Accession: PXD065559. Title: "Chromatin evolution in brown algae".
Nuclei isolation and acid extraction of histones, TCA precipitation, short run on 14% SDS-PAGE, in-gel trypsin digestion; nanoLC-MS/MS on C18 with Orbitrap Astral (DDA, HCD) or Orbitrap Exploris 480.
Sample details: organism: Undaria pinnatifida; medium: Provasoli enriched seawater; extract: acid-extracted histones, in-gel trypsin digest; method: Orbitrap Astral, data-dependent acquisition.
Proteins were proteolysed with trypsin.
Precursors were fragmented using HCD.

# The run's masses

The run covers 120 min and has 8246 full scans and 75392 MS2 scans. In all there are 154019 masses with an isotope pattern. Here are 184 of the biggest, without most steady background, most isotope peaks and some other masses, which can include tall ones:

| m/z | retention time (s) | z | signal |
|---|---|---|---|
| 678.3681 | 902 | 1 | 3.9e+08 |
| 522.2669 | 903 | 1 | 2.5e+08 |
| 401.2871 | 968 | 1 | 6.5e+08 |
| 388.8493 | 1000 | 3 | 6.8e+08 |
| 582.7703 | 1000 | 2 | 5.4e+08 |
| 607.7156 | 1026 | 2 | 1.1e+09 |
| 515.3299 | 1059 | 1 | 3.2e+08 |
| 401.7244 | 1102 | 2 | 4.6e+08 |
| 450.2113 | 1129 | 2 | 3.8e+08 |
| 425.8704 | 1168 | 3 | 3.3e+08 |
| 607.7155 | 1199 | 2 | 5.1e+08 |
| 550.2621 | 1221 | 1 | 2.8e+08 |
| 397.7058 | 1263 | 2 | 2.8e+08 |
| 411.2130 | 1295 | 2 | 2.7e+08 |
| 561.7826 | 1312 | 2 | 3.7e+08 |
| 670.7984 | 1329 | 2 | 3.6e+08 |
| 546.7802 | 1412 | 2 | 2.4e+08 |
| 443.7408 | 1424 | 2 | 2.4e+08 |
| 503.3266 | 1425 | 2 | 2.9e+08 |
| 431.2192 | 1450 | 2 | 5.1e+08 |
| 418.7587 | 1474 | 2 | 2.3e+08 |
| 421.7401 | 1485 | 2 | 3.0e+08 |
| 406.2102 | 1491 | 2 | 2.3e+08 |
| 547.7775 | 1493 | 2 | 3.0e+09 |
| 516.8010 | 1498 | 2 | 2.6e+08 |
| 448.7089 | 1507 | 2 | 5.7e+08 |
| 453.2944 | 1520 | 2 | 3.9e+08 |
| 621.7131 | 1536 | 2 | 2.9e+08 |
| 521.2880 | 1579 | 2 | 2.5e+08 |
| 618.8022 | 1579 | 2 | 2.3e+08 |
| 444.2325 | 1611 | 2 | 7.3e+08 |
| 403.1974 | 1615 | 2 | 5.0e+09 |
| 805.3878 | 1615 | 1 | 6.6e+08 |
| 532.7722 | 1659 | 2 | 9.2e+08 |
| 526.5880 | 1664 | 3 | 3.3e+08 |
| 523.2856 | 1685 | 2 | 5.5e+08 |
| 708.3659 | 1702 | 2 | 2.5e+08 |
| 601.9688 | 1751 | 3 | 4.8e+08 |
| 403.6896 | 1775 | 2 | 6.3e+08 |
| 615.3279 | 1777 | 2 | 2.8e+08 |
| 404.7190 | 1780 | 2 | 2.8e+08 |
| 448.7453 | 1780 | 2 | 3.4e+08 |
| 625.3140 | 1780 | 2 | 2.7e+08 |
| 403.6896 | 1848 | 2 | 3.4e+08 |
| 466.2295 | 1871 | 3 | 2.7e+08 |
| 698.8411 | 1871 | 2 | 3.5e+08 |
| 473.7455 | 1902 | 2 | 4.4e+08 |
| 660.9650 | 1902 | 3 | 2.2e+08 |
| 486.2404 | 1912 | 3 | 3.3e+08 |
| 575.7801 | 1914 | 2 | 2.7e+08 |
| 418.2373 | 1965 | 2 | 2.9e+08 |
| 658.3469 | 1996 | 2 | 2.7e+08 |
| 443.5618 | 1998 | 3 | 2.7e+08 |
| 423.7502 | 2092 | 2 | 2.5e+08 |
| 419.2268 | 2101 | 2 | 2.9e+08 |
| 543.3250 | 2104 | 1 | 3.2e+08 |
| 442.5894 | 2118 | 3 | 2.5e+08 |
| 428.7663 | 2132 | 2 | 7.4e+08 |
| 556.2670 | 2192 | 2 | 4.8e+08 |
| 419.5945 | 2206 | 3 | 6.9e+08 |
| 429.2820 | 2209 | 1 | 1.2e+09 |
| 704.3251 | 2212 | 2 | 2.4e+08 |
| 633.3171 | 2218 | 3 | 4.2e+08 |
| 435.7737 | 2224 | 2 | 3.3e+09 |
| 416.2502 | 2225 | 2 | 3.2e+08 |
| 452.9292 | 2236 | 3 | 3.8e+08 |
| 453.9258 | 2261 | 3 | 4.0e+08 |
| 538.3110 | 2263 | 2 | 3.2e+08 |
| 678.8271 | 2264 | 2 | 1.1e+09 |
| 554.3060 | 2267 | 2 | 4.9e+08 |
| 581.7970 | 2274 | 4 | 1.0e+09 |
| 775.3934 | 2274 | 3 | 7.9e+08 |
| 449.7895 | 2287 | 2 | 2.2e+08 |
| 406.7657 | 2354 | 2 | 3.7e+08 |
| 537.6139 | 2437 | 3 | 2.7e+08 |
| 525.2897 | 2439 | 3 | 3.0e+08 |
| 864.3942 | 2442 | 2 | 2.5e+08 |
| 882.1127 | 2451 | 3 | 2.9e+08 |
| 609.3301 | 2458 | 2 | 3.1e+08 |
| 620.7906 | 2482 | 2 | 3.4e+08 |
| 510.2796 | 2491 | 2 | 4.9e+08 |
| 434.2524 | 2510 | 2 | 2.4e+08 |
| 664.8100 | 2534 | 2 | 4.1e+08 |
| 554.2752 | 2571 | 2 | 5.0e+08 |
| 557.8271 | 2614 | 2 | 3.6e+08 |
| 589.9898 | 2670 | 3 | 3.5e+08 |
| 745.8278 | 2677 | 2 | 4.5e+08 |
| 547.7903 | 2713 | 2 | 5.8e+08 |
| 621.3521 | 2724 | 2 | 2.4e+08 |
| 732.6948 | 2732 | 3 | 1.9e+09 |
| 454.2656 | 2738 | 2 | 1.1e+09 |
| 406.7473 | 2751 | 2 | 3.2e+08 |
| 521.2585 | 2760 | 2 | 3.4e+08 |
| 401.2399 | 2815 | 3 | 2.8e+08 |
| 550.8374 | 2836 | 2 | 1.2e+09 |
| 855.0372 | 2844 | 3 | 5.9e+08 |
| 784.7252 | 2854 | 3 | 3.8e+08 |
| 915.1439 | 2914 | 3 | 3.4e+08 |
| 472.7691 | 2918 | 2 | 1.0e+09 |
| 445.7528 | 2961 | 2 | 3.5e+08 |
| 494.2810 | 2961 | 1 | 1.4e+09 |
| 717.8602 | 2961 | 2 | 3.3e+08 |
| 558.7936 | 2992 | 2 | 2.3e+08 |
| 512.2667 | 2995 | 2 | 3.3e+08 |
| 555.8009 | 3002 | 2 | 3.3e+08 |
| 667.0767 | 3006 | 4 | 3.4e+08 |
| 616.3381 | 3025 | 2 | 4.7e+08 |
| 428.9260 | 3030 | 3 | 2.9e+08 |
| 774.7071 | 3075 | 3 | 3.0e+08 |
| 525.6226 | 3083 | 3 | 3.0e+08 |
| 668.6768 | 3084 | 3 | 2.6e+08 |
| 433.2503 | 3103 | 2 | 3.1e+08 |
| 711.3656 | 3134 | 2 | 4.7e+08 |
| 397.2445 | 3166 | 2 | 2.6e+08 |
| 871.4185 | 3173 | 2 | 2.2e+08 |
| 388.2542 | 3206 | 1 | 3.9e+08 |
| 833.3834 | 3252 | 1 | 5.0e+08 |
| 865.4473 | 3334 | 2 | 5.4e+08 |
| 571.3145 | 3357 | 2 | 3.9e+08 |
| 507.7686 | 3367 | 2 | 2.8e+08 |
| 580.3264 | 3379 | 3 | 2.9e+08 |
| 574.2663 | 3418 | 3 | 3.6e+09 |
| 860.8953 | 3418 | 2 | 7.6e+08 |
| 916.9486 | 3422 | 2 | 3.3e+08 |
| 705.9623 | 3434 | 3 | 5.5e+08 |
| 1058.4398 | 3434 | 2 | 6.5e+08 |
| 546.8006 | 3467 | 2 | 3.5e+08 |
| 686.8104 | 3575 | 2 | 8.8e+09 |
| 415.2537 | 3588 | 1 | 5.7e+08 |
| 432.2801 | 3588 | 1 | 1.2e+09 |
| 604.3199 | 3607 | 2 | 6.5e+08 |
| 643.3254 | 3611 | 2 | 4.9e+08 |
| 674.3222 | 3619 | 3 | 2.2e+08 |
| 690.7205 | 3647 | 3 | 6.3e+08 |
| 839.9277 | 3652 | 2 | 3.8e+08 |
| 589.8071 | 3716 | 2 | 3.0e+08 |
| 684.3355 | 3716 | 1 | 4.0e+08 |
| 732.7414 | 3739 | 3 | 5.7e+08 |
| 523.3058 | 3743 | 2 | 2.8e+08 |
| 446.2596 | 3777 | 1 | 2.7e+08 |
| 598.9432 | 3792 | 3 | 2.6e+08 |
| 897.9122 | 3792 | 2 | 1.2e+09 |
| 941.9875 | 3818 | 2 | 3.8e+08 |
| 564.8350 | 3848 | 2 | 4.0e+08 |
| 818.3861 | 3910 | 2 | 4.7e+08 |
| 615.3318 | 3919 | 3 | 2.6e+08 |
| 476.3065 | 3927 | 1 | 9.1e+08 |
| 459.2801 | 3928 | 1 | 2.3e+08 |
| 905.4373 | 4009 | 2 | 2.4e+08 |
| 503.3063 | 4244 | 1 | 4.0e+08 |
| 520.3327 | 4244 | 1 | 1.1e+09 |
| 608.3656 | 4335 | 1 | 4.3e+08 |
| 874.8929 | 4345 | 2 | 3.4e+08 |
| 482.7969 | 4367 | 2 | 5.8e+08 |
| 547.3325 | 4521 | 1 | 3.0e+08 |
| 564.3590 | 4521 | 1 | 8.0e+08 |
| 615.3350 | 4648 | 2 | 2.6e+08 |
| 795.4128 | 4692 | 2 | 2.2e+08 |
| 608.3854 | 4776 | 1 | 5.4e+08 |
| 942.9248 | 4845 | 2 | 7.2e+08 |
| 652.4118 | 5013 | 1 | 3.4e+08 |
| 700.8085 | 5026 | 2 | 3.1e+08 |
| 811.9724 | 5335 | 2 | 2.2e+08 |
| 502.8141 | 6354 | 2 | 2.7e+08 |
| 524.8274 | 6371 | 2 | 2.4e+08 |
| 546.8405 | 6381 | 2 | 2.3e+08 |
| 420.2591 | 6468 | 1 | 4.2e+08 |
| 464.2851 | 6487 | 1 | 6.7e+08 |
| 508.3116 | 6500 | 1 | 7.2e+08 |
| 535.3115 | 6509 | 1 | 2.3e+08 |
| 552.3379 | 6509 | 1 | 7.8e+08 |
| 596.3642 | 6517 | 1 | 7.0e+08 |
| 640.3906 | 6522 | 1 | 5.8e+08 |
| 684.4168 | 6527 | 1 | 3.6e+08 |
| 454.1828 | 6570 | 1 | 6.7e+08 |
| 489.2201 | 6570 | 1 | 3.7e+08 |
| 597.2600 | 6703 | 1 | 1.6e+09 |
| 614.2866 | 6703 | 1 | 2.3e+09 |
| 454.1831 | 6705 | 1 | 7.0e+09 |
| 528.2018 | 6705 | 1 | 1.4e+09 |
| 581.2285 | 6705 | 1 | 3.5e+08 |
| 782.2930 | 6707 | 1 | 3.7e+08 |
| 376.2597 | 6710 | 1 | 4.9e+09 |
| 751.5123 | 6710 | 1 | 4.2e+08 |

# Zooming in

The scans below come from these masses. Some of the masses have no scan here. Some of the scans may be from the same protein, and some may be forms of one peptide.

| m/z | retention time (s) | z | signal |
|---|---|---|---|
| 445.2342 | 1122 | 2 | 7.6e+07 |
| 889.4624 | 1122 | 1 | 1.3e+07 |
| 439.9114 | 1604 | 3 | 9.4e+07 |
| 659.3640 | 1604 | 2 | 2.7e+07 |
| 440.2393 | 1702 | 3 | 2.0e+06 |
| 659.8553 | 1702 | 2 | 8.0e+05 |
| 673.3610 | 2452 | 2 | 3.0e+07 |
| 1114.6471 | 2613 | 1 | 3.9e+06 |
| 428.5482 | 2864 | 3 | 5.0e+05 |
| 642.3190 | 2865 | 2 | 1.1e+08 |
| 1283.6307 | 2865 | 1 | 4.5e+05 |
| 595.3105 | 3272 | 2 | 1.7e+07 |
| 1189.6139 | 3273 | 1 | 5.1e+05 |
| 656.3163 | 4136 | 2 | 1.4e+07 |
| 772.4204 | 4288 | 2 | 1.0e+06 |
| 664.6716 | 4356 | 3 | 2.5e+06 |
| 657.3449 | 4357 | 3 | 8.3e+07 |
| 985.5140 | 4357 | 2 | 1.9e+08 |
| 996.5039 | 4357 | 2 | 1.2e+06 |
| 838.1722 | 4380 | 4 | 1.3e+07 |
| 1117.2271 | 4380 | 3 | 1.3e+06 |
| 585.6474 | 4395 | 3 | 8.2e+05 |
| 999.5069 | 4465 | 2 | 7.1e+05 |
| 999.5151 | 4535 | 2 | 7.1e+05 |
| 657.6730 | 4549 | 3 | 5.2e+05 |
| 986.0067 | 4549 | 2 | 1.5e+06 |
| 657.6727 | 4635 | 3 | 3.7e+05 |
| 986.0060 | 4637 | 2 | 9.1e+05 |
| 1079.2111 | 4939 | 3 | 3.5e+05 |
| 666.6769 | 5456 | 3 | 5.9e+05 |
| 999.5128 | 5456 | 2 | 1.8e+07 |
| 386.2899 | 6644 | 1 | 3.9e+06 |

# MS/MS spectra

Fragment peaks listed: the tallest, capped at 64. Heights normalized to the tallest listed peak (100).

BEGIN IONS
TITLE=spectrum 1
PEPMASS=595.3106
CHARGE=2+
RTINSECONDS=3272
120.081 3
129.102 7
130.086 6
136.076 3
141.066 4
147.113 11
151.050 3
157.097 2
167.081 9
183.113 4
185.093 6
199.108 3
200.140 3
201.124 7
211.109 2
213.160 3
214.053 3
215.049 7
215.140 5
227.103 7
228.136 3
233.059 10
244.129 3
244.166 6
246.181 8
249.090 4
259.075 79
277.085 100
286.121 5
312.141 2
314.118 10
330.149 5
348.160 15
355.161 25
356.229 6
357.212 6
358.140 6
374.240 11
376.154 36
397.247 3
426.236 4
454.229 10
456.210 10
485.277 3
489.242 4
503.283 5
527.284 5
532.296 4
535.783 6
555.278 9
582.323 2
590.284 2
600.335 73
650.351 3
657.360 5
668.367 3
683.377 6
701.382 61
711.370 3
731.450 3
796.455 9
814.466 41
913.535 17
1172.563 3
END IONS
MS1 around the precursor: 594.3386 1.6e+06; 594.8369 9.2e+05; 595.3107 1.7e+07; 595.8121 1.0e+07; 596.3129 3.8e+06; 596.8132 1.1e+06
Leading candidate: [Formyl]-TM[Oxidation]VLTPEQVK
Certainty: 90%
Fragment annotation: 129.102 y1-H2O, 130.086 y1-NH3, 147.113 y1, 199.108 int TP, 200.140 int QV-CO, 213.160 int VL, 215.140 int LT, 227.103 int PE, 228.136 int QV, 246.181 y2, 249.090 a2, 259.075 b2-H2O, 277.085 b2, 348.160 a3, 355.161 int PEQ, 356.229 y3-H2O, 357.212 y3-NH3, 358.140 b3-H2O, 374.240 y3, 376.154 b3, 454.229 int PEQV, 456.210 int TPEQ, 485.277 y4-H2O, 489.242 b4, 503.283 y4, 582.323 y5-H2O, 590.284 b5, 600.335 y5, 683.377 y6-H2O, 701.382 y6, 796.455 y7-H2O, 814.466 y7, 913.535 y8

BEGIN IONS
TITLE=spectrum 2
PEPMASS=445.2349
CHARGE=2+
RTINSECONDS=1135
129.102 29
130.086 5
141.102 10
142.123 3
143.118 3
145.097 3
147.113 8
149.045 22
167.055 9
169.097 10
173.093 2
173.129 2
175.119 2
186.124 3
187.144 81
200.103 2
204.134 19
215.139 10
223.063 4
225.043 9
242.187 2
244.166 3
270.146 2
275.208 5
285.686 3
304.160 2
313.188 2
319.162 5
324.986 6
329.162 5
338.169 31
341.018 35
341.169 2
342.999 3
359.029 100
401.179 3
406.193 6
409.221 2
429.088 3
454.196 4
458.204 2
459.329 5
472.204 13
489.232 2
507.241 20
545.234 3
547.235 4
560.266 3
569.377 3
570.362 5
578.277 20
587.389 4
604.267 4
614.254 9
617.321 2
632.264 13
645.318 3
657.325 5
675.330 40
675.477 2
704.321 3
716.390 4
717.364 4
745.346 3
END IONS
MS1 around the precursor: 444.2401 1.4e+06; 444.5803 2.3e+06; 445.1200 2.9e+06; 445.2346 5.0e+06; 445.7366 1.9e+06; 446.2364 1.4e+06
Leading candidate: TIPATSDGK
Certainty: 99%
Fragment annotation: 129.102 y1-H2O, 130.086 y1-NH3, 141.102 int PA-CO, 145.097 int AT-CO, 147.113 y1, 169.097 int PA, 173.093 int AT, 186.124 y2-H2O, 187.144 a2, 204.134 y2, 215.139 b2, 270.146 int PAT, 319.162 y3, 329.162 y7-H2O^2, 338.169 y7^2, 406.193 y4, 472.204 int PATSD, 489.232 y5-H2O, 507.241 y5, 560.266 y6-H2O, 578.277 y6, 657.325 y7-H2O, 675.330 y7

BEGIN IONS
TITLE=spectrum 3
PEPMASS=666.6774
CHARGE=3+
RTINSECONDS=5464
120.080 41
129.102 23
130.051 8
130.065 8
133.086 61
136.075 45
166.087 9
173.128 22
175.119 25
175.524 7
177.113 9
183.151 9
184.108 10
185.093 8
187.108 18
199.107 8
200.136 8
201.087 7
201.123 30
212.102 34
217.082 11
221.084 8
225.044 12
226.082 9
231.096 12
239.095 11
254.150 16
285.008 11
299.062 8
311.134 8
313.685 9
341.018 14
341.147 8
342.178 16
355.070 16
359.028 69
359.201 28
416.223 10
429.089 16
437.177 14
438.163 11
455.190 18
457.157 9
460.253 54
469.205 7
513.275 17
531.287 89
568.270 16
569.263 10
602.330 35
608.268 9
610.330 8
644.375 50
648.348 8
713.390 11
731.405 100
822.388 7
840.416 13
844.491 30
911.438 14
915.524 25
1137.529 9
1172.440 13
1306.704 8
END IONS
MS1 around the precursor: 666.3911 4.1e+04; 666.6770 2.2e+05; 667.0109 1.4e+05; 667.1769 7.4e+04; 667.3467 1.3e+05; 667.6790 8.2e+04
Leading candidate: [Formyl]-TNPNLGLDTEALSLATPSR
Certainty: 85%
Fragment annotation: 130.051 b1, 173.128 int LS-CO, 175.119 y1, 184.108 int NP-CO, 185.093 int PS, 199.107 int TP, 201.087 int EA, 201.123 int LS, 212.102 int NP, 217.082 int DT, 226.082 b2-H2O, 231.096 int TE, 313.685 y6-H2O^2, 341.147 b3, 342.178 y3-NH3, 359.201 y3, 437.177 b4-H2O, 438.163 b4-NH3, 455.190 b4, 460.253 y4, 513.275 y5-H2O, 531.287 y5, 568.270 b5, 608.268 b6-NH3, 644.375 y6, 713.390 y7-H2O, 731.405 y7, 844.491 y8, 915.524 y9

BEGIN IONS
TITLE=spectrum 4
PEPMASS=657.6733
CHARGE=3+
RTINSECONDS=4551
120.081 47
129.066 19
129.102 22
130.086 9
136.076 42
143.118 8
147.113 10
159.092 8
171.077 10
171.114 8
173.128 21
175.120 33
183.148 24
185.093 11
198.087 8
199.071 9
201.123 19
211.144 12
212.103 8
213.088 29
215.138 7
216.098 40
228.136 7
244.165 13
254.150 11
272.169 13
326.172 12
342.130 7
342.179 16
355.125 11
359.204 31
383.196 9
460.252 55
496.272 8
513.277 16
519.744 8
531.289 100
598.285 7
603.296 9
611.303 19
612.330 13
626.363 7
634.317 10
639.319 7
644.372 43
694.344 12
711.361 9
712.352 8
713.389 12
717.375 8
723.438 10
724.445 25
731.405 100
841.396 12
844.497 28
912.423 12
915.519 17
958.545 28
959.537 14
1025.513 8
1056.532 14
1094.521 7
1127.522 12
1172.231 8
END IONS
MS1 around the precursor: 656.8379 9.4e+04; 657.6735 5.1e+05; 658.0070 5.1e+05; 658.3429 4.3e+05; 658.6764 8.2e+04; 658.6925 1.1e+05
Against scan 3, the neutral mass is about 27.01 Da lighter. The peaks in common include that scan's y1, y3, y4, y5, y6, y7, y8 and y9.
Leading candidate: TNPN[Deamidated]LGLDTEALSLATPSR
Certainty: 90%
Fragment annotation: 143.118 int LG-CO, 171.114 int LG, 173.128 int LS-CO, 175.120 y1, 185.093 int PS, 198.087 b2-H2O, 199.071 b2-NH3, 201.123 int LS, 212.103 int NP, 213.088 int PN[Deamidated], 216.098 b2, 326.172 int PN[Deamidated]L, 342.179 y3-NH3, 359.204 y3, 383.196 int PN[Deamidated]LG, 460.252 y4, 513.277 y5-H2O, 531.289 y5, 598.285 b6, 611.303 int PN[Deamidated]LGLD, 626.363 y6-H2O, 644.372 y6, 694.344 b7-NH3, 711.361 b7, 713.389 y7-H2O, 731.405 y7, 844.497 y8, 915.519 y9, 1127.522 b11

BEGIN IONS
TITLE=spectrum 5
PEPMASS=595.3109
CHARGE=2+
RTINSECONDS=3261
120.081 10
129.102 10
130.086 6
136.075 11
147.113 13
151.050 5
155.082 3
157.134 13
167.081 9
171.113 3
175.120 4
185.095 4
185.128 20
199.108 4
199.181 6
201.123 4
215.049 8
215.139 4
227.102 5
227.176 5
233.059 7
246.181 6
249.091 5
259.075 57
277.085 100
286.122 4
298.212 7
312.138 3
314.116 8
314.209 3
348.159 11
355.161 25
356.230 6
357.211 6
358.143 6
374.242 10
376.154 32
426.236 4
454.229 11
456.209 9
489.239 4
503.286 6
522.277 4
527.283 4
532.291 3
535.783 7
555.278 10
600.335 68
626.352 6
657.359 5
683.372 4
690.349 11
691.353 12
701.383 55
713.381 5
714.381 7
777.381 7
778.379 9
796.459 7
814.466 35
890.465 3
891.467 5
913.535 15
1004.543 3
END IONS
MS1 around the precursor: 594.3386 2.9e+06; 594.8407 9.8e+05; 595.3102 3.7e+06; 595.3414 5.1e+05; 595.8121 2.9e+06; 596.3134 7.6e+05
Same precursor as scan 1 and at about the same time. The peaks in common include that scan's y1, y2, y3, y4, y5, y6, y7 and y8.
Leading candidate: [Formyl]-TM[Oxidation]VLTPEQVK
Certainty: 85%
Fragment annotation: 129.102 y1-H2O, 130.086 y1-NH3, 147.113 y1, 171.113 int TP-CO, 199.108 int TP, 215.139 int LT, 227.102 int PE, 246.181 y2, 249.091 a2, 259.075 b2-H2O, 277.085 b2, 314.209 int VLT, 348.159 a3, 355.161 int PEQ, 356.230 y3-H2O, 357.211 y3-NH3, 358.143 b3-H2O, 374.242 y3, 376.154 b3, 454.229 int PEQV, 456.209 int TPEQ, 489.239 b4, 503.286 y4, 522.277 y9-NH3^2, 600.335 y5, 683.372 y6-H2O, 701.383 y6, 796.459 y7-H2O, 814.466 y7, 913.535 y8

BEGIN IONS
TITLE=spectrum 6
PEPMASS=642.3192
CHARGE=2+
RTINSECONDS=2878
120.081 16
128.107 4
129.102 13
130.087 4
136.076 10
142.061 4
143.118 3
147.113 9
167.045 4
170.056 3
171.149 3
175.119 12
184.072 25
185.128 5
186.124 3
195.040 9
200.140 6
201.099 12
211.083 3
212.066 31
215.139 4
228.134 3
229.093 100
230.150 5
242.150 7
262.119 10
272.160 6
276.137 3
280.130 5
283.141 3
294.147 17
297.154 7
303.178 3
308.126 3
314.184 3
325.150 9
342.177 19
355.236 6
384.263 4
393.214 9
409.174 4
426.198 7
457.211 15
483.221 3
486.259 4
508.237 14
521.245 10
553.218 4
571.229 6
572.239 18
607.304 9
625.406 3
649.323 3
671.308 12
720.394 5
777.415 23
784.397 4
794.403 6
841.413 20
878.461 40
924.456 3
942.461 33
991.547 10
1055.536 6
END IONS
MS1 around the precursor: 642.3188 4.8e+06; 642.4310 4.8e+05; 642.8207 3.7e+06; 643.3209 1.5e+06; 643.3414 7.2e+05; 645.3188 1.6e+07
Leading candidate: NNITGLVDYM[Oxidation]K
Certainty: 99%
Fragment annotation: 129.102 y1-H2O, 130.087 y1-NH3, 136.076 imm(Y), 147.113 y1, 200.140 int NI-CO, 201.099 a2, 211.083 b2-H2O, 212.066 b2-NH3, 215.139 int IT, 228.134 int NI, 229.093 b2, 230.150 y2-CH4SO, 272.160 int ITG, 276.137 y2-H2O, 294.147 y2, 314.184 a3, 325.150 b3-NH3, 342.177 b3, 393.214 y3-CH4SO, 426.198 b4-NH3, 457.211 y3, 483.221 b5-NH3, 508.237 y4-CH4SO, 572.239 y4, 671.308 y5, 720.394 y6-CH4SO, 777.415 y7-CH4SO, 784.397 y6, 841.413 y7, 878.461 y8-CH4SO, 924.456 y8-H2O, 942.461 y8, 991.547 y9-CH4SO, 1055.536 y9

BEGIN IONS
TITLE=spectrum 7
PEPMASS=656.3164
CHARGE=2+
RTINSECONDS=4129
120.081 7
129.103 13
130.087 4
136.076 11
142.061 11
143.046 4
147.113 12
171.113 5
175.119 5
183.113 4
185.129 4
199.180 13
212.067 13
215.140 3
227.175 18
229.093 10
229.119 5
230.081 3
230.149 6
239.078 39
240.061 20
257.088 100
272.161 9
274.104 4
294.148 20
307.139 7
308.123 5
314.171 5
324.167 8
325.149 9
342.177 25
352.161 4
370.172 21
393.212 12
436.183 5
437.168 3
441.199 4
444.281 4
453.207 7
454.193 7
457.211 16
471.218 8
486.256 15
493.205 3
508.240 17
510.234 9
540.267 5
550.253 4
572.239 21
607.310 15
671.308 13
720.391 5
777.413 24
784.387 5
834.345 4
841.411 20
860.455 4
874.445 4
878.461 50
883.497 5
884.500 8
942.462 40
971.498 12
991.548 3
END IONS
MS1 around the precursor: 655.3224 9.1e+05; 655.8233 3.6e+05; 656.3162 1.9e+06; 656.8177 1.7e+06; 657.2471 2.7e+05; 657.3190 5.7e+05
Against scan 6, this peptide measures about 27.99 Da heavier. The peaks in common include that scan's y1, y2, y3, y4, y5, y6, y7 and y8. Shifted by that mass: scan 6's b2 to 257.088, b3 to 370.172.
Leading candidate: [Formyl]-NNITGLVDYM[Oxidation]K
Certainty: 85%
Fragment annotation: 129.103 y1-H2O, 130.087 y1-NH3, 136.076 imm(Y), 143.046 b1, 147.113 y1, 171.113 int GL, 215.140 int IT, 229.093 a2, 230.149 y2-CH4SO, 239.078 b2-H2O, 240.061 b2-NH3, 257.088 b2, 272.161 int ITG, 294.148 y2, 342.177 a3, 352.161 b3-H2O, 370.172 b3, 393.212 y3-CH4SO, 453.207 b4-H2O, 454.193 b4-NH3, 457.211 y3, 471.218 b4, 508.240 y4-CH4SO, 510.234 b5-H2O, 572.239 y4, 607.310 y5-CH4SO, 671.308 y5, 720.391 y6-CH4SO, 777.413 y7-CH4SO, 784.387 y6, 841.411 y7, 878.461 y8-CH4SO, 942.462 y8, 991.548 y9-CH4SO

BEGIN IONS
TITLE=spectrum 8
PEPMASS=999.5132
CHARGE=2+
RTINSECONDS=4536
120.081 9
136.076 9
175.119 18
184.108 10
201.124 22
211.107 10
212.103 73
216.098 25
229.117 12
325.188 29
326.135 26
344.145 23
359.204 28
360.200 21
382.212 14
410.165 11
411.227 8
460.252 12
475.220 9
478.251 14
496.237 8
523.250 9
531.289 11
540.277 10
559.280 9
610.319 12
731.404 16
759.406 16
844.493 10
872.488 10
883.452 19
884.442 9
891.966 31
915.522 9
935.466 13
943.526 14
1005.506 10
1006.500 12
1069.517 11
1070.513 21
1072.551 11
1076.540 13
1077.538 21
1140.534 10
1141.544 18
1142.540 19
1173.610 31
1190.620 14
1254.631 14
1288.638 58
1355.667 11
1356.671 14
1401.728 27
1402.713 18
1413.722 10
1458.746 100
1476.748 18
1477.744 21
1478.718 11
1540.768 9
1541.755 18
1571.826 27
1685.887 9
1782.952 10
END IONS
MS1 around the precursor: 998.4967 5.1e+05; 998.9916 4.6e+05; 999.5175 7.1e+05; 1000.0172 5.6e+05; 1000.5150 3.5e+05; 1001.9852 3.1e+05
Same neutral mass as scan 3, at another charge, but 15 min earlier. A modification may sit on another residue here, which would move the fragments between the two sites. Shared peaks include scan 3's y1, y3, y4 and y5.
Leading candidate: TNPNLGLDTEALS[Formyl]LATPSR
Certainty: 70%
Alternative assignments: TNPNLGLDT[Formyl]EALSLATPSR [10%]
The peaks do not settle the modification site.
Fragment annotation for the first candidate: 175.119 y1, 184.108 int NP-CO, 201.124 int LD-CO, 212.103 int NP, 216.098 b2, 229.117 int LD, 325.188 int PNL, 359.204 y3, 382.212 int PNLG, 410.165 b4-NH3, 460.252 y4, 523.250 b5-NH3, 531.289 y5, 540.277 b5, 610.319 int PNLGLD, 759.406 y7, 872.488 y8, 883.452 y17-NH3^2, 891.966 y17^2, 943.526 y9, 1072.551 y10, 1173.610 y11, 1288.638 y12, 1401.728 y13, 1458.746 y14, 1571.826 y15, 1685.887 y16, 1782.952 y17

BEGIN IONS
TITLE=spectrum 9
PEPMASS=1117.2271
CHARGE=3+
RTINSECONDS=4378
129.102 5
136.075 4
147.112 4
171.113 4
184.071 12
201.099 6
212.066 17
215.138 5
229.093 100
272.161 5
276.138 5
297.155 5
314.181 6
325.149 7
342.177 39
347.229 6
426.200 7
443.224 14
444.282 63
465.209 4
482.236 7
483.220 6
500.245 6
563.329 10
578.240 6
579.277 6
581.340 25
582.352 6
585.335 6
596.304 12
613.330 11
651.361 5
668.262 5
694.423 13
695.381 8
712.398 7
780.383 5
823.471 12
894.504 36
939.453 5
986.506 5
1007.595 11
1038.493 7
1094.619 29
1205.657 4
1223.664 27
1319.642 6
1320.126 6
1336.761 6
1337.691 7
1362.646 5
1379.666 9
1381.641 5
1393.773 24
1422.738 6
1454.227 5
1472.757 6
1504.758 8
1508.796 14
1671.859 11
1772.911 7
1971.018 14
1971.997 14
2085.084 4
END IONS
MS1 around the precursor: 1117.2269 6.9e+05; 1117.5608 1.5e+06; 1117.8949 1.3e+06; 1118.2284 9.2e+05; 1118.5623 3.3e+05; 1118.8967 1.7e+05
Relative to scan 6, the neutral mass is about 2066.04 Da heavier. The peaks in common include that scan's b2, b3 and y1.
Leading candidate: NNITGLVDYM[Oxidation]KNPTTYDGLESIAEIHPSIK
Certainty: 99%
Fragment annotation: 129.102 y1-H2O, 136.075 imm(Y), 147.112 y1, 171.113 int GL, 201.099 a2, 212.066 b2-NH3, 215.138 int IT, 229.093 b2, 272.161 int ITG, 276.138 int M[Oxidation]K, 314.181 a3, 325.149 b3-NH3, 342.177 b3, 347.229 y3, 426.200 b4-NH3, 443.224 b4, 444.282 y4, 482.236 b5-H2O, 483.220 b5-NH3, 500.245 b5, 563.329 y5-H2O, 581.340 y5, 585.335 a6, 596.304 b6-NH3, 613.330 b6, 694.423 y6, 695.381 b7-NH3, 712.398 b7, 780.383 b14-H2O^2, 823.471 y7, 894.504 y8, 1007.595 y9, 1094.619 y10, 1205.657 y11-H2O, 1223.664 y11, 1319.642 y23^2, 1320.126 b24-NH3^2, 1336.761 y12, 1362.646 b12-NH3, 1379.666 b12, 1393.773 y13, 1454.227 y26^2, 1472.757 y27-CH4SO^2, 1504.758 y27^2, 1508.796 y14, 1671.859 y15, 1772.911 y16, 1971.018 y18

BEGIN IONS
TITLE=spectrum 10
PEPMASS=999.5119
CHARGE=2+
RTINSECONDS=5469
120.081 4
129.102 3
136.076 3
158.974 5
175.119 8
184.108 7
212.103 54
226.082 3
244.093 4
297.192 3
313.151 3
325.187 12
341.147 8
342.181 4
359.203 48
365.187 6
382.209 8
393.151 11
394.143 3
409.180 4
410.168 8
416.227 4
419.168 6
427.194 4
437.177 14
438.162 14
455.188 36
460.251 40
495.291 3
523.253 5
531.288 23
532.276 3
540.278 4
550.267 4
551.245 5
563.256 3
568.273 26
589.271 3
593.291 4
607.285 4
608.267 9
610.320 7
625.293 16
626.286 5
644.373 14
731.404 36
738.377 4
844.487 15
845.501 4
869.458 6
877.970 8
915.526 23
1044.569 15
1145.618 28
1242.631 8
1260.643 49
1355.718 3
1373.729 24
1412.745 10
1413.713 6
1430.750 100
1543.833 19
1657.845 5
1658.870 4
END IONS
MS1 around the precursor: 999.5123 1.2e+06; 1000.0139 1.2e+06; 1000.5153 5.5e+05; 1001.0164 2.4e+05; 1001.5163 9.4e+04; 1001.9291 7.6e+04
Leading candidate: [Formyl]-TNPNLGLDTEALSLATPSR
Certainty: 40%
Alternative assignments: T[Formyl]NPNLGLDTEALSLATPSR [40%]
The peaks do not settle the modification site.
Fragment annotation for the first candidate: 175.119 y1, 184.108 int NP-CO, 212.103 int NP, 226.082 b2-H2O, 244.093 b2, 313.151 a3, 325.187 int PNL, 341.147 b3, 342.181 y3-NH3, 359.203 y3, 382.209 int PNLG, 427.194 a4, 437.177 b4-H2O, 438.162 b4-NH3, 455.188 b4, 460.251 y4, 495.291 int PNLGL, 531.288 y5, 540.278 a5, 550.267 b5-H2O, 551.245 b5-NH3, 568.273 b5, 607.285 b6-H2O, 608.267 b6-NH3, 610.320 int PNLGLD, 625.293 b6, 644.373 y6, 731.404 y7, 738.377 b7, 844.487 y8, 869.458 y17-NH3^2, 877.970 y17^2, 915.526 y9, 1044.569 y10, 1145.618 y11, 1242.631 y12-H2O, 1260.643 y12, 1355.718 y13-H2O, 1373.729 y13, 1412.745 y14-H2O, 1413.713 y14-NH3, 1430.750 y14, 1543.833 y15

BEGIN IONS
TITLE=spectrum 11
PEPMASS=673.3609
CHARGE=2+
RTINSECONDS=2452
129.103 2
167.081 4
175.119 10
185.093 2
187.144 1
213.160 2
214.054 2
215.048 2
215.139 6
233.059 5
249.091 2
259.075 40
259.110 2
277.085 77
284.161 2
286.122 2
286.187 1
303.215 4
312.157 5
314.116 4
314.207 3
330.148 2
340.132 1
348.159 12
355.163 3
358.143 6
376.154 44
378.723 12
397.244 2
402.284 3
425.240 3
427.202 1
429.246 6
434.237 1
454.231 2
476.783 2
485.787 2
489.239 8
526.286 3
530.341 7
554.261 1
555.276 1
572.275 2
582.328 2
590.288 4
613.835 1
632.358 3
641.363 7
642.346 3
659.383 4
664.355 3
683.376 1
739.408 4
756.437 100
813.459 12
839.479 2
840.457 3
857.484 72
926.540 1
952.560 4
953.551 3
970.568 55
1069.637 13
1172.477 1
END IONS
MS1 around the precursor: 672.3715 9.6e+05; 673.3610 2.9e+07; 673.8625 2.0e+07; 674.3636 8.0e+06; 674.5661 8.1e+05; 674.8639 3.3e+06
Relative to scan 5, this peptide measures about 156.10 Da heavier. Shared peaks include that scan's b2, b3 and b4. Moved by the same mass: that scan's y1 to 303.215 (y2 here), y2 to 402.284 (y3 here), y3 to 530.341 (y4 here), y4 to 659.383 (y5 here), y5 to 756.437 (y6 here).
Leading candidate: [Formyl]-TM[Oxidation]VLTPEQVKR
Certainty: 90%
Fragment annotation: 175.119 y1, 187.144 int LT-CO, 213.160 int VL, 215.139 int LT, 249.091 a2, 259.075 b2-H2O, 277.085 b2, 286.187 y2-NH3, 303.215 y2, 312.157 b3-CH4SO, 314.207 int VLT, 348.159 a3, 355.163 int PEQ, 358.143 b3-H2O, 376.154 b3, 378.723 y6^2, 402.284 y3, 425.240 b4-CH4SO, 429.246 y7^2, 454.231 int PEQV, 476.783 y8-H2O^2, 485.787 y8^2, 489.239 b4, 526.286 b5-CH4SO, 530.341 y4, 572.275 b5-H2O, 582.328 int PEQVK, 590.288 b5, 641.363 p-CH4SO^2, 659.383 y5, 664.355 p-H2O^2, 739.408 y6-NH3, 756.437 y6, 839.479 y7-H2O, 840.457 y7-NH3, 857.484 y7, 952.560 y8-H2O, 953.551 y8-NH3, 970.568 y8, 1069.637 y9

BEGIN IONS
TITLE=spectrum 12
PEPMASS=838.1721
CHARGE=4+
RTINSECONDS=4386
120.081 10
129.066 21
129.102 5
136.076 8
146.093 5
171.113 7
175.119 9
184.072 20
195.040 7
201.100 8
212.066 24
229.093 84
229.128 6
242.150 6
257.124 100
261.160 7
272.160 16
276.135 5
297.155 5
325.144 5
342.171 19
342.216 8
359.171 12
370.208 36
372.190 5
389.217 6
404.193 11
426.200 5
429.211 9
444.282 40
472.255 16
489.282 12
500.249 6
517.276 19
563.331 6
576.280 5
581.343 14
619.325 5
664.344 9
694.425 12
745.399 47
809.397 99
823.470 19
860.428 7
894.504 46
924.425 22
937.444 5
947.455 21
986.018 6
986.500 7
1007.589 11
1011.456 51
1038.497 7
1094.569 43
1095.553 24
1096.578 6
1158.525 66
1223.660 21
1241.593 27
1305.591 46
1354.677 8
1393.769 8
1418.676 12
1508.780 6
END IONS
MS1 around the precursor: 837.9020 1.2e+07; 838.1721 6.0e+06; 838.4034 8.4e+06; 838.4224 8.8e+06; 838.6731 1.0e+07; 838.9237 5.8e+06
Same neutral mass as scan 9, in a different charge state and at about the same time. Shared peaks include that scan's y5, y6, y7, y8, y9, y11, y13 and y14.
Leading candidate: NNITGLVDYM[Oxidation]KNPTTYDGLESIAEIHPSIK
Certainty: 90%
Fragment annotation: 129.102 y1-H2O, 136.076 imm(Y), 201.100 a2, 212.066 b2-NH3, 229.093 b2, 272.160 int ITG, 342.171 b3, 426.200 b4-NH3, 444.282 y4, 472.255 a5, 500.249 b5, 563.331 y5-H2O, 581.343 y5, 694.425 y6, 823.470 y7, 894.504 y8, 986.018 y18^2, 1007.589 y9, 1223.660 y11, 1393.769 y13, 1508.780 y14

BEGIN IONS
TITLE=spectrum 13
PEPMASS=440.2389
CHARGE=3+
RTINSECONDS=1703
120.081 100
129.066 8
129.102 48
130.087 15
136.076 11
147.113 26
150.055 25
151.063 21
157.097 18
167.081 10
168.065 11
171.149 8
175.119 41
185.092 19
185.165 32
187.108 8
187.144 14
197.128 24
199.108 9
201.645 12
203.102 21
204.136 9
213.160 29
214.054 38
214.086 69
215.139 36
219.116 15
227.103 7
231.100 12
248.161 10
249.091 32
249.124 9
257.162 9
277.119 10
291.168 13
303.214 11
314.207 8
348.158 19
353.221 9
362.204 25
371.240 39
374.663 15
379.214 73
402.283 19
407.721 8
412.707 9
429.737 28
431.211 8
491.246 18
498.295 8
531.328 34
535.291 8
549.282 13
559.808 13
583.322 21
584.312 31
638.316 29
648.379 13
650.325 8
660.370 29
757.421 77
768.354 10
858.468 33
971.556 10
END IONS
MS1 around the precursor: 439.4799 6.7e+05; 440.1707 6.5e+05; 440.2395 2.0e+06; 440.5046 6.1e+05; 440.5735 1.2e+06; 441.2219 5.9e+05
Against scan 11, the neutral mass is about 27.01 Da lighter. The peaks in common include scan 11's y1, y2 and y3.
Leading candidate: TM[Oxidation]VLTPEQ[Deamidated]VKR
Certainty: 99%
Fragment annotation: 175.119 y1, 185.092 b2-CH4SO, 201.645 y3^2, 249.091 b2, 303.214 y2, 314.207 int VLT, 348.158 b3, 379.214 y6^2, 402.283 y3, 429.737 y7^2, 498.295 b5-CH4SO, 531.328 y4, 660.370 y5, 757.421 y6, 858.468 y7, 971.556 y8

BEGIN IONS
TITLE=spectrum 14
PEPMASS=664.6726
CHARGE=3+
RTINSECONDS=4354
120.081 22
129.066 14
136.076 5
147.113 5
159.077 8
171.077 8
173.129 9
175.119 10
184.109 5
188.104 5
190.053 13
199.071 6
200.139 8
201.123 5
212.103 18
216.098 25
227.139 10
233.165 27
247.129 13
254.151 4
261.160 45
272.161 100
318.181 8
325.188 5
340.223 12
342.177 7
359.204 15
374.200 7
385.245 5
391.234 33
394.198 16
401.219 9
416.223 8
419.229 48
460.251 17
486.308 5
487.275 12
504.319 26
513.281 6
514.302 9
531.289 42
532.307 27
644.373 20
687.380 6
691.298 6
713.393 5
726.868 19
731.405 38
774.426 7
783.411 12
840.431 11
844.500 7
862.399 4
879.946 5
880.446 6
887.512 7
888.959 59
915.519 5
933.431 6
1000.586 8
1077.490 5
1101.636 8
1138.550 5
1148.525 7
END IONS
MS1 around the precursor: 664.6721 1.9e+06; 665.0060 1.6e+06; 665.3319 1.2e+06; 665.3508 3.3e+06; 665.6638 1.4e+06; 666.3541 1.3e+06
Against scan 3, the neutral mass is about 6.01 Da lighter. The peaks in common include that scan's y1, y3, y4, y5, y6, y7 and y9.
Leading candidate: TNPNLGLDTEALSLATPSR + a sodium ion in place of a proton (+21.982 Da) (site open)
Certainty: 90%
Fragment annotation: 175.119 y1, 188.104 a2, 199.071 b2-NH3, 216.098 b2, 254.151 int ALS-H2O, 272.161 int ALS, 325.188 int PNL, 342.177 y3-NH3, 359.204 y3, 385.245 int ALSL, 460.251 y4, 513.281 y5-H2O, 531.289 y5, 644.373 y6, 713.393 y7-H2O, 726.868 y14^2, 731.405 y7, 783.411 y15^2, 840.431 y16^2, 879.946 y17-H2O^2, 880.446 y17-NH3^2, 888.959 y17^2, 915.519 y9, 1077.490 b10, 1148.525 b11

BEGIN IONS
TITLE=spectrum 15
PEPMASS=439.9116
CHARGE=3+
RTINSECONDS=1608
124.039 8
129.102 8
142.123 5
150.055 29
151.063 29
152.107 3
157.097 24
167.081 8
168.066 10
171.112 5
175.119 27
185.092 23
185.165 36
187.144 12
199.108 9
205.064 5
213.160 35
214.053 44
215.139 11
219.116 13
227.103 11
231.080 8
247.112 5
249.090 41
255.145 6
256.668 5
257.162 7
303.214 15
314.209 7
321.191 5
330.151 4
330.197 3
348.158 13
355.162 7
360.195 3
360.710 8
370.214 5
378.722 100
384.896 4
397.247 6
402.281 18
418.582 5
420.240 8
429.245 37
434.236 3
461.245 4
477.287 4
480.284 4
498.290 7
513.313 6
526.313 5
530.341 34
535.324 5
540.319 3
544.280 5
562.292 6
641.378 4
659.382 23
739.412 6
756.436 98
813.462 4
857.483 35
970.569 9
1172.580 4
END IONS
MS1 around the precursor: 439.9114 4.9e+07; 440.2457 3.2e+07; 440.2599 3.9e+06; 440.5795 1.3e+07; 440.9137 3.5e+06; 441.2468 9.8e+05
Compared with scan 13, this peptide measures about 0.98 Da lighter. Shared peaks include scan 13's b2, b3, y1, y2 and y3. Moved by the same mass, divided by the ion's charge: scan 13's y4 to 530.341, y5 to 659.382, y6 to 756.436, y6^2 to 378.722, y7 to 857.483.
Leading candidate: TM[Oxidation]VLTPEQVKR
Certainty: 99%
Fragment annotation: 171.112 int TP-CO, 175.119 y1, 185.092 b2-CH4SO, 185.165 int VL-CO, 187.144 int LT-CO, 199.108 int TP, 213.160 int VL, 215.139 int LT, 219.116 int M[Oxidation]V-CO, 227.103 int PE, 231.080 b2-H2O, 247.112 int M[Oxidation]V, 249.090 b2, 257.162 y4-NH3^2, 303.214 y2, 314.209 int VLT, 321.191 y5-H2O^2, 330.151 b3-H2O, 330.197 y5^2, 348.158 b3, 355.162 int PEQ, 360.195 int M[Oxidation]VL, 378.722 y6^2, 397.247 b4-CH4SO, 402.281 y3, 420.240 y7-H2O^2, 429.245 y7^2, 434.236 p-NH3^3, 461.245 b4, 498.290 b5-CH4SO, 513.313 y4-NH3, 526.313 y9-H2O^2, 530.341 y4, 535.324 y9^2, 544.280 b5-H2O, 562.292 b5, 641.378 y5-H2O, 659.382 y5, 739.412 y6-NH3, 756.436 y6, 857.483 y7, 970.569 y8

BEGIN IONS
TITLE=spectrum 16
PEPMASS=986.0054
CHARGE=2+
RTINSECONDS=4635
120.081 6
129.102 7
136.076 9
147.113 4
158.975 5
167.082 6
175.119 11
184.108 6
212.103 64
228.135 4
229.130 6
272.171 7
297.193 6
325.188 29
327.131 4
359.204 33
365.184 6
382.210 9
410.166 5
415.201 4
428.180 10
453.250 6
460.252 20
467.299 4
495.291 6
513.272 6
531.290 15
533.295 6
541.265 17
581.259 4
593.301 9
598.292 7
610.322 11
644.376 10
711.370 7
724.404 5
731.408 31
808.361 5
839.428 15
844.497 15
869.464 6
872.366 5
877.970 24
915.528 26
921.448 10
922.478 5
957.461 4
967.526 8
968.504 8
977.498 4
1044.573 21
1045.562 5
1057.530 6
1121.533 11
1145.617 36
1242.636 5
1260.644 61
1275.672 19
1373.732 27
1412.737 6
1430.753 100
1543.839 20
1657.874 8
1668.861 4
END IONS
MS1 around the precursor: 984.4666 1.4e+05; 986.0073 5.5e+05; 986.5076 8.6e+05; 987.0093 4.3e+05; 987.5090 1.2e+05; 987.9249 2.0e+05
Same neutral mass as scan 4, at another charge. A modification may sit on another residue here, which would move the fragments between the two sites. Recurring here: scan 4's y1, y3, y4, y5, y6, y7, y8 and y9.
Leading candidate: TN[Deamidated]PNLGLDTEALSLATPSR
Certainty: 95%
Fragment annotation: 175.119 y1, 184.108 int PN-CO, 212.103 int PN, 228.135 int NL, 325.188 int PNL, 327.131 int N[Deamidated]PN, 359.204 y3, 382.210 int PNLG, 410.166 b4-H2O, 428.180 b4, 460.252 y4, 495.291 int PNLGL, 513.272 a5, 531.290 y5, 541.265 b5, 581.259 b6-NH3, 598.292 b6, 610.322 int PNLGLD, 644.376 y6, 711.370 b7, 731.408 y7, 844.497 y8, 869.464 y17-NH3^2, 877.970 y17^2, 915.528 y9, 977.498 p-NH3^2, 1044.573 y10, 1145.617 y11, 1242.636 y12-H2O, 1260.644 y12, 1373.732 y13, 1412.737 y14-H2O, 1430.753 y14, 1543.839 y15, 1657.874 y16

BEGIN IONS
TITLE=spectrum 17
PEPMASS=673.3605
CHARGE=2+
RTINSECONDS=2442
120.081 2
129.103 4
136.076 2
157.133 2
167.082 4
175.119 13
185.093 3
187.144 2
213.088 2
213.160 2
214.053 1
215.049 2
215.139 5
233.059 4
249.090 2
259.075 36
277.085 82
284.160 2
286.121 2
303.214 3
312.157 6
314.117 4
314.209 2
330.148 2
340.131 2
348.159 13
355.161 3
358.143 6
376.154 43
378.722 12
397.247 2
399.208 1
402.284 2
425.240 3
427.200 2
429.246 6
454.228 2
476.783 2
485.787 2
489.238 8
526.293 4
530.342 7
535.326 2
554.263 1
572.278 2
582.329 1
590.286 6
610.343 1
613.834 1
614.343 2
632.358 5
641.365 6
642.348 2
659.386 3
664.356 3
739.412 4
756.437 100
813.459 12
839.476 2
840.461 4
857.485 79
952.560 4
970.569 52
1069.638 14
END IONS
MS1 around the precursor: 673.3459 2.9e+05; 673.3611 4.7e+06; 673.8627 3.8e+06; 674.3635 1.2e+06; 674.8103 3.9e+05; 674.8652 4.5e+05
The same precursor as scan 11 and at about the same time. Shared peaks include that scan's y5, y6, y6^2, y7, y7^2, y8, y8^2 and y9.
Leading candidate: [Formyl]-TM[Oxidation]VLTPEQVKR
Certainty: 90%
Fragment annotation: 175.119 y1, 187.144 int LT-CO, 213.088 b2-CH4SO, 213.160 int VL, 215.139 int LT, 249.090 a2, 259.075 b2-H2O, 277.085 b2, 303.214 y2, 312.157 b3-CH4SO, 314.209 int VLT, 348.159 a3, 355.161 int PEQ, 358.143 b3-H2O, 376.154 b3, 378.722 y6^2, 402.284 y3, 425.240 b4-CH4SO, 429.246 y7^2, 454.228 int PEQV, 476.783 y8-H2O^2, 485.787 y8^2, 489.238 b4, 530.342 y4, 535.326 y9^2, 572.278 b5-H2O, 582.329 int PEQVK, 590.286 b5, 641.365 p-CH4SO^2, 659.386 y5, 664.356 p-H2O^2, 739.412 y6-NH3, 756.437 y6, 839.476 y7-H2O, 840.461 y7-NH3, 857.485 y7, 952.560 y8-H2O, 970.569 y8, 1069.638 y9

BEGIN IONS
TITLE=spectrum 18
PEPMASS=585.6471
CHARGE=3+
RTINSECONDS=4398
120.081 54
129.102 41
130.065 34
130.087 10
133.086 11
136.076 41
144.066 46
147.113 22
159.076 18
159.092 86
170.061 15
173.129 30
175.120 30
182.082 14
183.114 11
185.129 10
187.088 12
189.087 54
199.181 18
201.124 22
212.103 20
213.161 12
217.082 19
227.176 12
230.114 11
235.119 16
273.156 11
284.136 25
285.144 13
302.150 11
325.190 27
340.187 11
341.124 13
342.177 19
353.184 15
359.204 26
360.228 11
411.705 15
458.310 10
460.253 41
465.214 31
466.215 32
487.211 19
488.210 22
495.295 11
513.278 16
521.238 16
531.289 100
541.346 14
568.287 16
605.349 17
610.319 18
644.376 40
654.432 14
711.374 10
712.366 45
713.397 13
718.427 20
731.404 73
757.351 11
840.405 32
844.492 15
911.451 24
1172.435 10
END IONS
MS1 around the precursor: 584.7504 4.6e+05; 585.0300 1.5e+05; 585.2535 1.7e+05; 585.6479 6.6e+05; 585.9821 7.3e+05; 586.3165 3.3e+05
Compared with scan 16, this peptide measures about 216.08 Da lighter. Recurring here: that scan's y1, y3, y4, y5, y6, y7 and y8. Shifted by that mass: that scan's b4 to 212.103 (b2 here), b5 to 325.190 (b3 here), b7 to 495.295 (b5 here).
Leading candidate: PNLGLDTEALSLATPSR
Certainty: 99%
Fragment annotation: 175.120 y1, 212.103 b2, 325.190 b3, 342.177 y3-NH3, 359.204 y3, 460.253 y4, 495.295 b5, 513.278 y5-H2O, 531.289 y5, 610.319 b6, 644.376 y6, 711.374 b7, 713.397 y7-H2O, 731.404 y7, 840.405 b8, 844.492 y8, 911.451 b9

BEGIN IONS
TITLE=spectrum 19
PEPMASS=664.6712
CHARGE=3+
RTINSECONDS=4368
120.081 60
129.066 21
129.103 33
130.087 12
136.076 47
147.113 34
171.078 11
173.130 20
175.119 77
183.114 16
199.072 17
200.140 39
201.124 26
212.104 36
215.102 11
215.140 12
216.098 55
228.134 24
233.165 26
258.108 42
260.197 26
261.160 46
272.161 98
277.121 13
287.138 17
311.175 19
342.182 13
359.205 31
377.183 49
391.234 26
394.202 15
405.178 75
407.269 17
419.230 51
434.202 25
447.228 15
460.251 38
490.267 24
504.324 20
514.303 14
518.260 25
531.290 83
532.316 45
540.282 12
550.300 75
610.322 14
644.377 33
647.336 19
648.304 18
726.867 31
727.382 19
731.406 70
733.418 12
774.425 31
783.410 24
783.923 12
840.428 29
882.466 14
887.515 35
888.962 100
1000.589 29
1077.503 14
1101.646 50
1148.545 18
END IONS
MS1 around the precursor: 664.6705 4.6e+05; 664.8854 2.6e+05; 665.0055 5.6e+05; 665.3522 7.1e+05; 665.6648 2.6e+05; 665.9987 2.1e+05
Same precursor as scan 14 and at about the same time. A modification may sit on another residue here, which would move the fragments between the two sites. Shared peaks include scan 14's y4, y5, y6, y7, y14^2, y15^2, y16^2 and y17^2.
Leading candidate: TNPNLGLDTEALSLATPSR + a sodium ion in place of a proton (+21.982 Da) (site open)
Certainty: 90%
Fragment annotation: 175.119 y1, 199.072 b2-NH3, 216.098 b2, 272.161 int ALS, 342.182 y3-NH3, 359.205 y3, 460.251 y4, 531.290 y5, 540.282 b5, 610.322 int PNLGLD, 644.377 y6, 726.867 y14^2, 731.406 y7, 783.410 y15^2, 840.428 y16^2, 888.962 y17^2

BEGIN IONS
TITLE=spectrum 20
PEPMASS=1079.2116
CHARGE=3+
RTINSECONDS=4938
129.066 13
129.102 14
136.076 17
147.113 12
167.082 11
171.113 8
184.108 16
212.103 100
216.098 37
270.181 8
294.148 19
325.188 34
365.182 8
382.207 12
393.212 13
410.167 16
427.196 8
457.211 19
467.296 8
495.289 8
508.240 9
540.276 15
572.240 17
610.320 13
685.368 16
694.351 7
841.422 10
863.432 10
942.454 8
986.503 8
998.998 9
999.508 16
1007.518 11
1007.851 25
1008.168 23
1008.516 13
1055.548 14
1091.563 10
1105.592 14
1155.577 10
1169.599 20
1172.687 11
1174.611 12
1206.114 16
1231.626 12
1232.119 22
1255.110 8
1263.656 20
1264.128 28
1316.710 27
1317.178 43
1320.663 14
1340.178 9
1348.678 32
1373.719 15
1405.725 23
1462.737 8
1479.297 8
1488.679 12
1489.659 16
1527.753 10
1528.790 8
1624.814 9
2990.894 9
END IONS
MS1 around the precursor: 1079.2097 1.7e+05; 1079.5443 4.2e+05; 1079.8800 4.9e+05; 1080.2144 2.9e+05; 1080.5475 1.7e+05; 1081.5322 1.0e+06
Compared with scan 6, the neutral mass is about 1951.99 Da heavier. The peaks in common include scan 6's y1, y2, y3, y4, y7, y8 and y9.
Leading candidate: TNPNLGLDTEALSLATPSRN[Deamidated]NITGLVDYM[Oxidation]K
Certainty: 60%
Alternative assignments: TNPNLGLDTEALSLATPSRNN[Deamidated]ITGLVDYM[Oxidation]K [40%]
The peaks do not settle the modification site.
Fragment annotation for the first candidate: 129.102 y1-H2O, 136.076 imm(Y), 147.113 y1, 216.098 b2, 270.181 int GLV, 294.148 y2, 325.188 int PNL, 382.207 int PNLG, 393.212 y3-CH4SO, 410.167 b4-NH3, 427.196 b4, 457.211 y3, 508.240 y4-CH4SO, 540.276 b5, 572.240 y4, 610.320 int PNLGLD, 841.422 y7, 863.432 y15^2, 942.454 y8, 998.998 y18^2, 999.508 y18^2+i, 1007.518 y28^3, 1007.851 y28^3+i, 1055.548 y9, 1105.592 y10-CH4SO, 1155.577 y21^2, 1169.599 y10, 1206.114 y22^2, 1255.110 y23-NH3^2, 1340.178 y25-NH3^2, 1348.678 y25^2, 1462.737 b28-H2O^2, 1527.753 y13, 1624.814 y14

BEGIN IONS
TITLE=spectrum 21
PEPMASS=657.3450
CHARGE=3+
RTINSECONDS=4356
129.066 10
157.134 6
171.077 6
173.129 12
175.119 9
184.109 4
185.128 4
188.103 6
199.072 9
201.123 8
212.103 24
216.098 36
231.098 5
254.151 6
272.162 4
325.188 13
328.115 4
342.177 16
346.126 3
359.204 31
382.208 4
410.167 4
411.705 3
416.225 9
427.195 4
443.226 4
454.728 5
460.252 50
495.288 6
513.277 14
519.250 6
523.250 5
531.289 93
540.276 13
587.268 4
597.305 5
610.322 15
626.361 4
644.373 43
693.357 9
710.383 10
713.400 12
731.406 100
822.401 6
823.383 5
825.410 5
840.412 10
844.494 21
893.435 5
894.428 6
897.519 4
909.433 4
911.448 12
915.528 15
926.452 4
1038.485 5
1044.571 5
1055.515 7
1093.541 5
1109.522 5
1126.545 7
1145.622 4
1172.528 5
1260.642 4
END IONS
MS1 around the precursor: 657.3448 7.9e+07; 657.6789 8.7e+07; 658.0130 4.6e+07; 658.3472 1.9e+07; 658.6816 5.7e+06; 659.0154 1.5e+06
Compared with scan 16, this peptide measures about 0.98 Da lighter. The peaks in common include that scan's y5, y6, y7, y8, y9, y10, y11 and y12. Moved by the same mass: scan 16's b4 to 427.195, b5 to 540.276, b6 to 597.305, b7 to 710.383.
Leading candidate: TNPNLGLDTEALSLATPSR
Certainty: 99%
Fragment annotation: 157.134 int AL-CO, 173.129 int LS-CO, 175.119 y1, 184.109 int NP-CO, 185.128 int AL, 188.103 a2, 199.072 b2-NH3, 201.123 int LS, 212.103 int NP, 216.098 b2, 231.098 int TE, 254.151 int ALS-H2O, 272.162 int ALS, 325.188 int PNL, 328.115 int DTE-H2O, 342.177 y3-NH3, 346.126 int DTE, 359.204 y3, 382.208 int PNLG, 410.167 b4-NH3, 427.195 b4, 443.226 y4-NH3, 460.252 y4, 513.277 y5-H2O, 523.250 b5-NH3, 531.289 y5, 540.276 b5, 597.305 b6, 610.322 int PNLGLD, 626.361 y6-H2O, 644.373 y6, 693.357 b7-NH3, 710.383 b7, 713.400 y7-H2O, 731.406 y7, 825.410 b8, 844.494 y8, 897.519 y9-H2O, 909.433 b9-NH3, 915.528 y9, 926.452 b9, 1038.485 b10-NH3, 1044.571 y10, 1055.515 b10, 1109.522 b11-NH3, 1126.545 b11, 1145.622 y11, 1260.642 y12

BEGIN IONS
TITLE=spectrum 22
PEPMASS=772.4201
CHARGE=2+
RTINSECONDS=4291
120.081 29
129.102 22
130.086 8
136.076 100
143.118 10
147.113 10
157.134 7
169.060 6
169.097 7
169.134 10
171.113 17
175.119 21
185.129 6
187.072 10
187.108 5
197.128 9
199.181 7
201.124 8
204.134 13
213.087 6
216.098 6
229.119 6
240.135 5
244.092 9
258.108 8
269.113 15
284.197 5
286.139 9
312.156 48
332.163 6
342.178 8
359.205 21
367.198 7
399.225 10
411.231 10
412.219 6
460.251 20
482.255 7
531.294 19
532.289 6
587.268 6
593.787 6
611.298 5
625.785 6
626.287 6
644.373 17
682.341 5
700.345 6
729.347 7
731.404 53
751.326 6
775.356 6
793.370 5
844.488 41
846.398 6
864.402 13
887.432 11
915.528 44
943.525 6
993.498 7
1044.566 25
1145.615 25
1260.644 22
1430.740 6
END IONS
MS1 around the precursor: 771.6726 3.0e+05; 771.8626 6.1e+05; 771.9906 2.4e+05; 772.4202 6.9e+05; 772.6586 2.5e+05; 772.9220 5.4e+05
Compared with scan 18, this peptide measures about 211.09 Da lighter. The peaks in common include scan 18's y1, y3, y4, y5, y6, y7 and y8. Shifted by that mass: that scan's b5 to 284.197 (b3 here), b6 to 399.225 (b4 here), b9 to 700.345 (b7 here).
Leading candidate: LGLDTEALSLATPSR
Certainty: 99%
Fragment annotation: 143.118 a2, 157.134 int AL-CO, 171.113 b2, 175.119 y1, 185.129 int AL, 201.124 int LS, 229.119 int LD, 284.197 b3, 286.139 int GLD, 342.178 y3-NH3, 359.205 y3, 399.225 b4, 460.251 y4, 482.255 b5-H2O, 531.294 y5, 611.298 b6-H2O, 644.373 y6, 682.341 b7-H2O, 700.345 b7, 731.404 y7, 844.488 y8, 915.528 y9, 1044.566 y10, 1145.615 y11, 1260.644 y12, 1430.740 y14

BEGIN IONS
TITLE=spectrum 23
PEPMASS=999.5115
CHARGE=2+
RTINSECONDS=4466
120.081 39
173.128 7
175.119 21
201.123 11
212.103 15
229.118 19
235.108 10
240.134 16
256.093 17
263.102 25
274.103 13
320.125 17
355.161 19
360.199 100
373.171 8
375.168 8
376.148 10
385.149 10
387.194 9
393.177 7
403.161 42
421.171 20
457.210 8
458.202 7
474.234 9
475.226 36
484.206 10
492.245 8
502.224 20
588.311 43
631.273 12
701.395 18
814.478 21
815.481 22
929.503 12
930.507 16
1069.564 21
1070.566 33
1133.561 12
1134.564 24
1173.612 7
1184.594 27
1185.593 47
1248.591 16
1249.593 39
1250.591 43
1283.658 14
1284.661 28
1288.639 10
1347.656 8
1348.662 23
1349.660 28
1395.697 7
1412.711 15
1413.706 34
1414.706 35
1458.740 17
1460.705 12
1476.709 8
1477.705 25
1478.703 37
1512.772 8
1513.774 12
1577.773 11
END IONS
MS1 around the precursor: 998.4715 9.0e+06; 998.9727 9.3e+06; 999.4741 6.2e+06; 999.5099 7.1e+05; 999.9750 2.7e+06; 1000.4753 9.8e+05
Leading candidate: TNPNLGLDTEALSLATPS[Formyl]R
Certainty: 30%
Fragment annotation: 175.119 y1, 387.194 y3, 1173.612 y11, 1288.639 y12, 1458.740 y14

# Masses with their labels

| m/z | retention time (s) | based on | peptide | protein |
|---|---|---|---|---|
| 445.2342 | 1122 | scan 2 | TIPATSDGK | psbV |
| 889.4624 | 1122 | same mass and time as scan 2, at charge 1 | TIPATSDGK | psbV |
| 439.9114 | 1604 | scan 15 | TM[Oxidation]VLTPEQVKR | psbV |
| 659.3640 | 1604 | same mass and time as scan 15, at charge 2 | TM[Oxidation]VLTPEQVKR | psbV |
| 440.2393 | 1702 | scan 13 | TM[Oxidation]VLTPEQ[Deamidated]VKR | psbV |
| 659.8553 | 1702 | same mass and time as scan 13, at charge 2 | TM[Oxidation]VLTPEQ[Deamidated]VKR | psbV |
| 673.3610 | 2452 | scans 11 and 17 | [Formyl]-TM[Oxidation]VLTPEQVKR | psbV |
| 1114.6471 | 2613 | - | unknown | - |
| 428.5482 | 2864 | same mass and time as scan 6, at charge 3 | NNITGLVDYM[Oxidation]K | psbV |
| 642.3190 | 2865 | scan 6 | NNITGLVDYM[Oxidation]K | psbV |
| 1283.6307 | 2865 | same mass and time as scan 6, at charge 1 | NNITGLVDYM[Oxidation]K | psbV |
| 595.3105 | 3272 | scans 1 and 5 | [Formyl]-TM[Oxidation]VLTPEQVK | psbV |
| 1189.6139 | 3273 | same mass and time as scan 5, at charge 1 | [Formyl]-TM[Oxidation]VLTPEQVK | psbV |
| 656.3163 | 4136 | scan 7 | [Formyl]-NNITGLVDYM[Oxidation]K | psbV |
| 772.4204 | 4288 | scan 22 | LGLDTEALSLATPSR | psbV |
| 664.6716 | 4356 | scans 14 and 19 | TNPNLGLDTEALSLATPSR, carrying a sodium ion in place of a proton (+21.982 Da) at an undetermined site | psbV |
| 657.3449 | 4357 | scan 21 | TNPNLGLDTEALSLATPSR | psbV |
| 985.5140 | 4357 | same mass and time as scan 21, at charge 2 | TNPNLGLDTEALSLATPSR | psbV |
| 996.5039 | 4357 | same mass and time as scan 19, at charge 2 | TNPNLGLDTEALSLATPSR + a sodium ion in place of a proton (+21.982 Da) (site open) | psbV |
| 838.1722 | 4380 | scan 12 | NNITGLVDYM[Oxidation]KNPTTYDGLESIAEIHPSIK | psbV |
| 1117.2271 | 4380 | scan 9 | NNITGLVDYM[Oxidation]KNPTTYDGLESIAEIHPSIK | psbV |
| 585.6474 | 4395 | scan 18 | PNLGLDTEALSLATPSR | psbV |
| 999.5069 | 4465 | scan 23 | TNPNLGLDTEALSLATPS[Formyl]R (only a guess) | psbV, if the peptide is right |
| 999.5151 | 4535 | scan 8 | TNPNLGLDTEALS[Formyl]LATPSR (uncertain) | psbV, if the peptide is right |
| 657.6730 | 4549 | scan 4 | TNPN[Deamidated]LGLDTEALSLATPSR | psbV |
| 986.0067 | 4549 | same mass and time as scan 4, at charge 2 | TNPN[Deamidated]LGLDTEALSLATPSR | psbV |
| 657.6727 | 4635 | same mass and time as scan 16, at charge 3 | TN[Deamidated]PNLGLDTEALSLATPSR | psbV |
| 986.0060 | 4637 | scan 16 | TN[Deamidated]PNLGLDTEALSLATPSR | psbV |
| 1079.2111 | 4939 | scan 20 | TNPNLGLDTEALSLATPSRN[Deamidated]NITGLVDYM[Oxidation]K (site uncertain) | psbV |
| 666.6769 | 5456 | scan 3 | [Formyl]-TNPNLGLDTEALSLATPSR | psbV |
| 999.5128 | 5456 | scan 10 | [Formyl]-TNPNLGLDTEALSLATPSR (only a guess) | psbV, if the peptide is right |
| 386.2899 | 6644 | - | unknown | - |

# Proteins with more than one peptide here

- Scans 1, 2, 3, 4, 5, 6, 7, 9, 11, 12, 13, 14, 15, 16, 17, 18, 19, 20, 21 and 22: 9 peptides of Photosystem II cytochrome c550 (psbV, A0A6B7IKI5, Scytosiphon promiscuus). These scans cover residues 31-50 and 70-118 of its 159 residues. Scans 8, 10 and 23 may belong here too.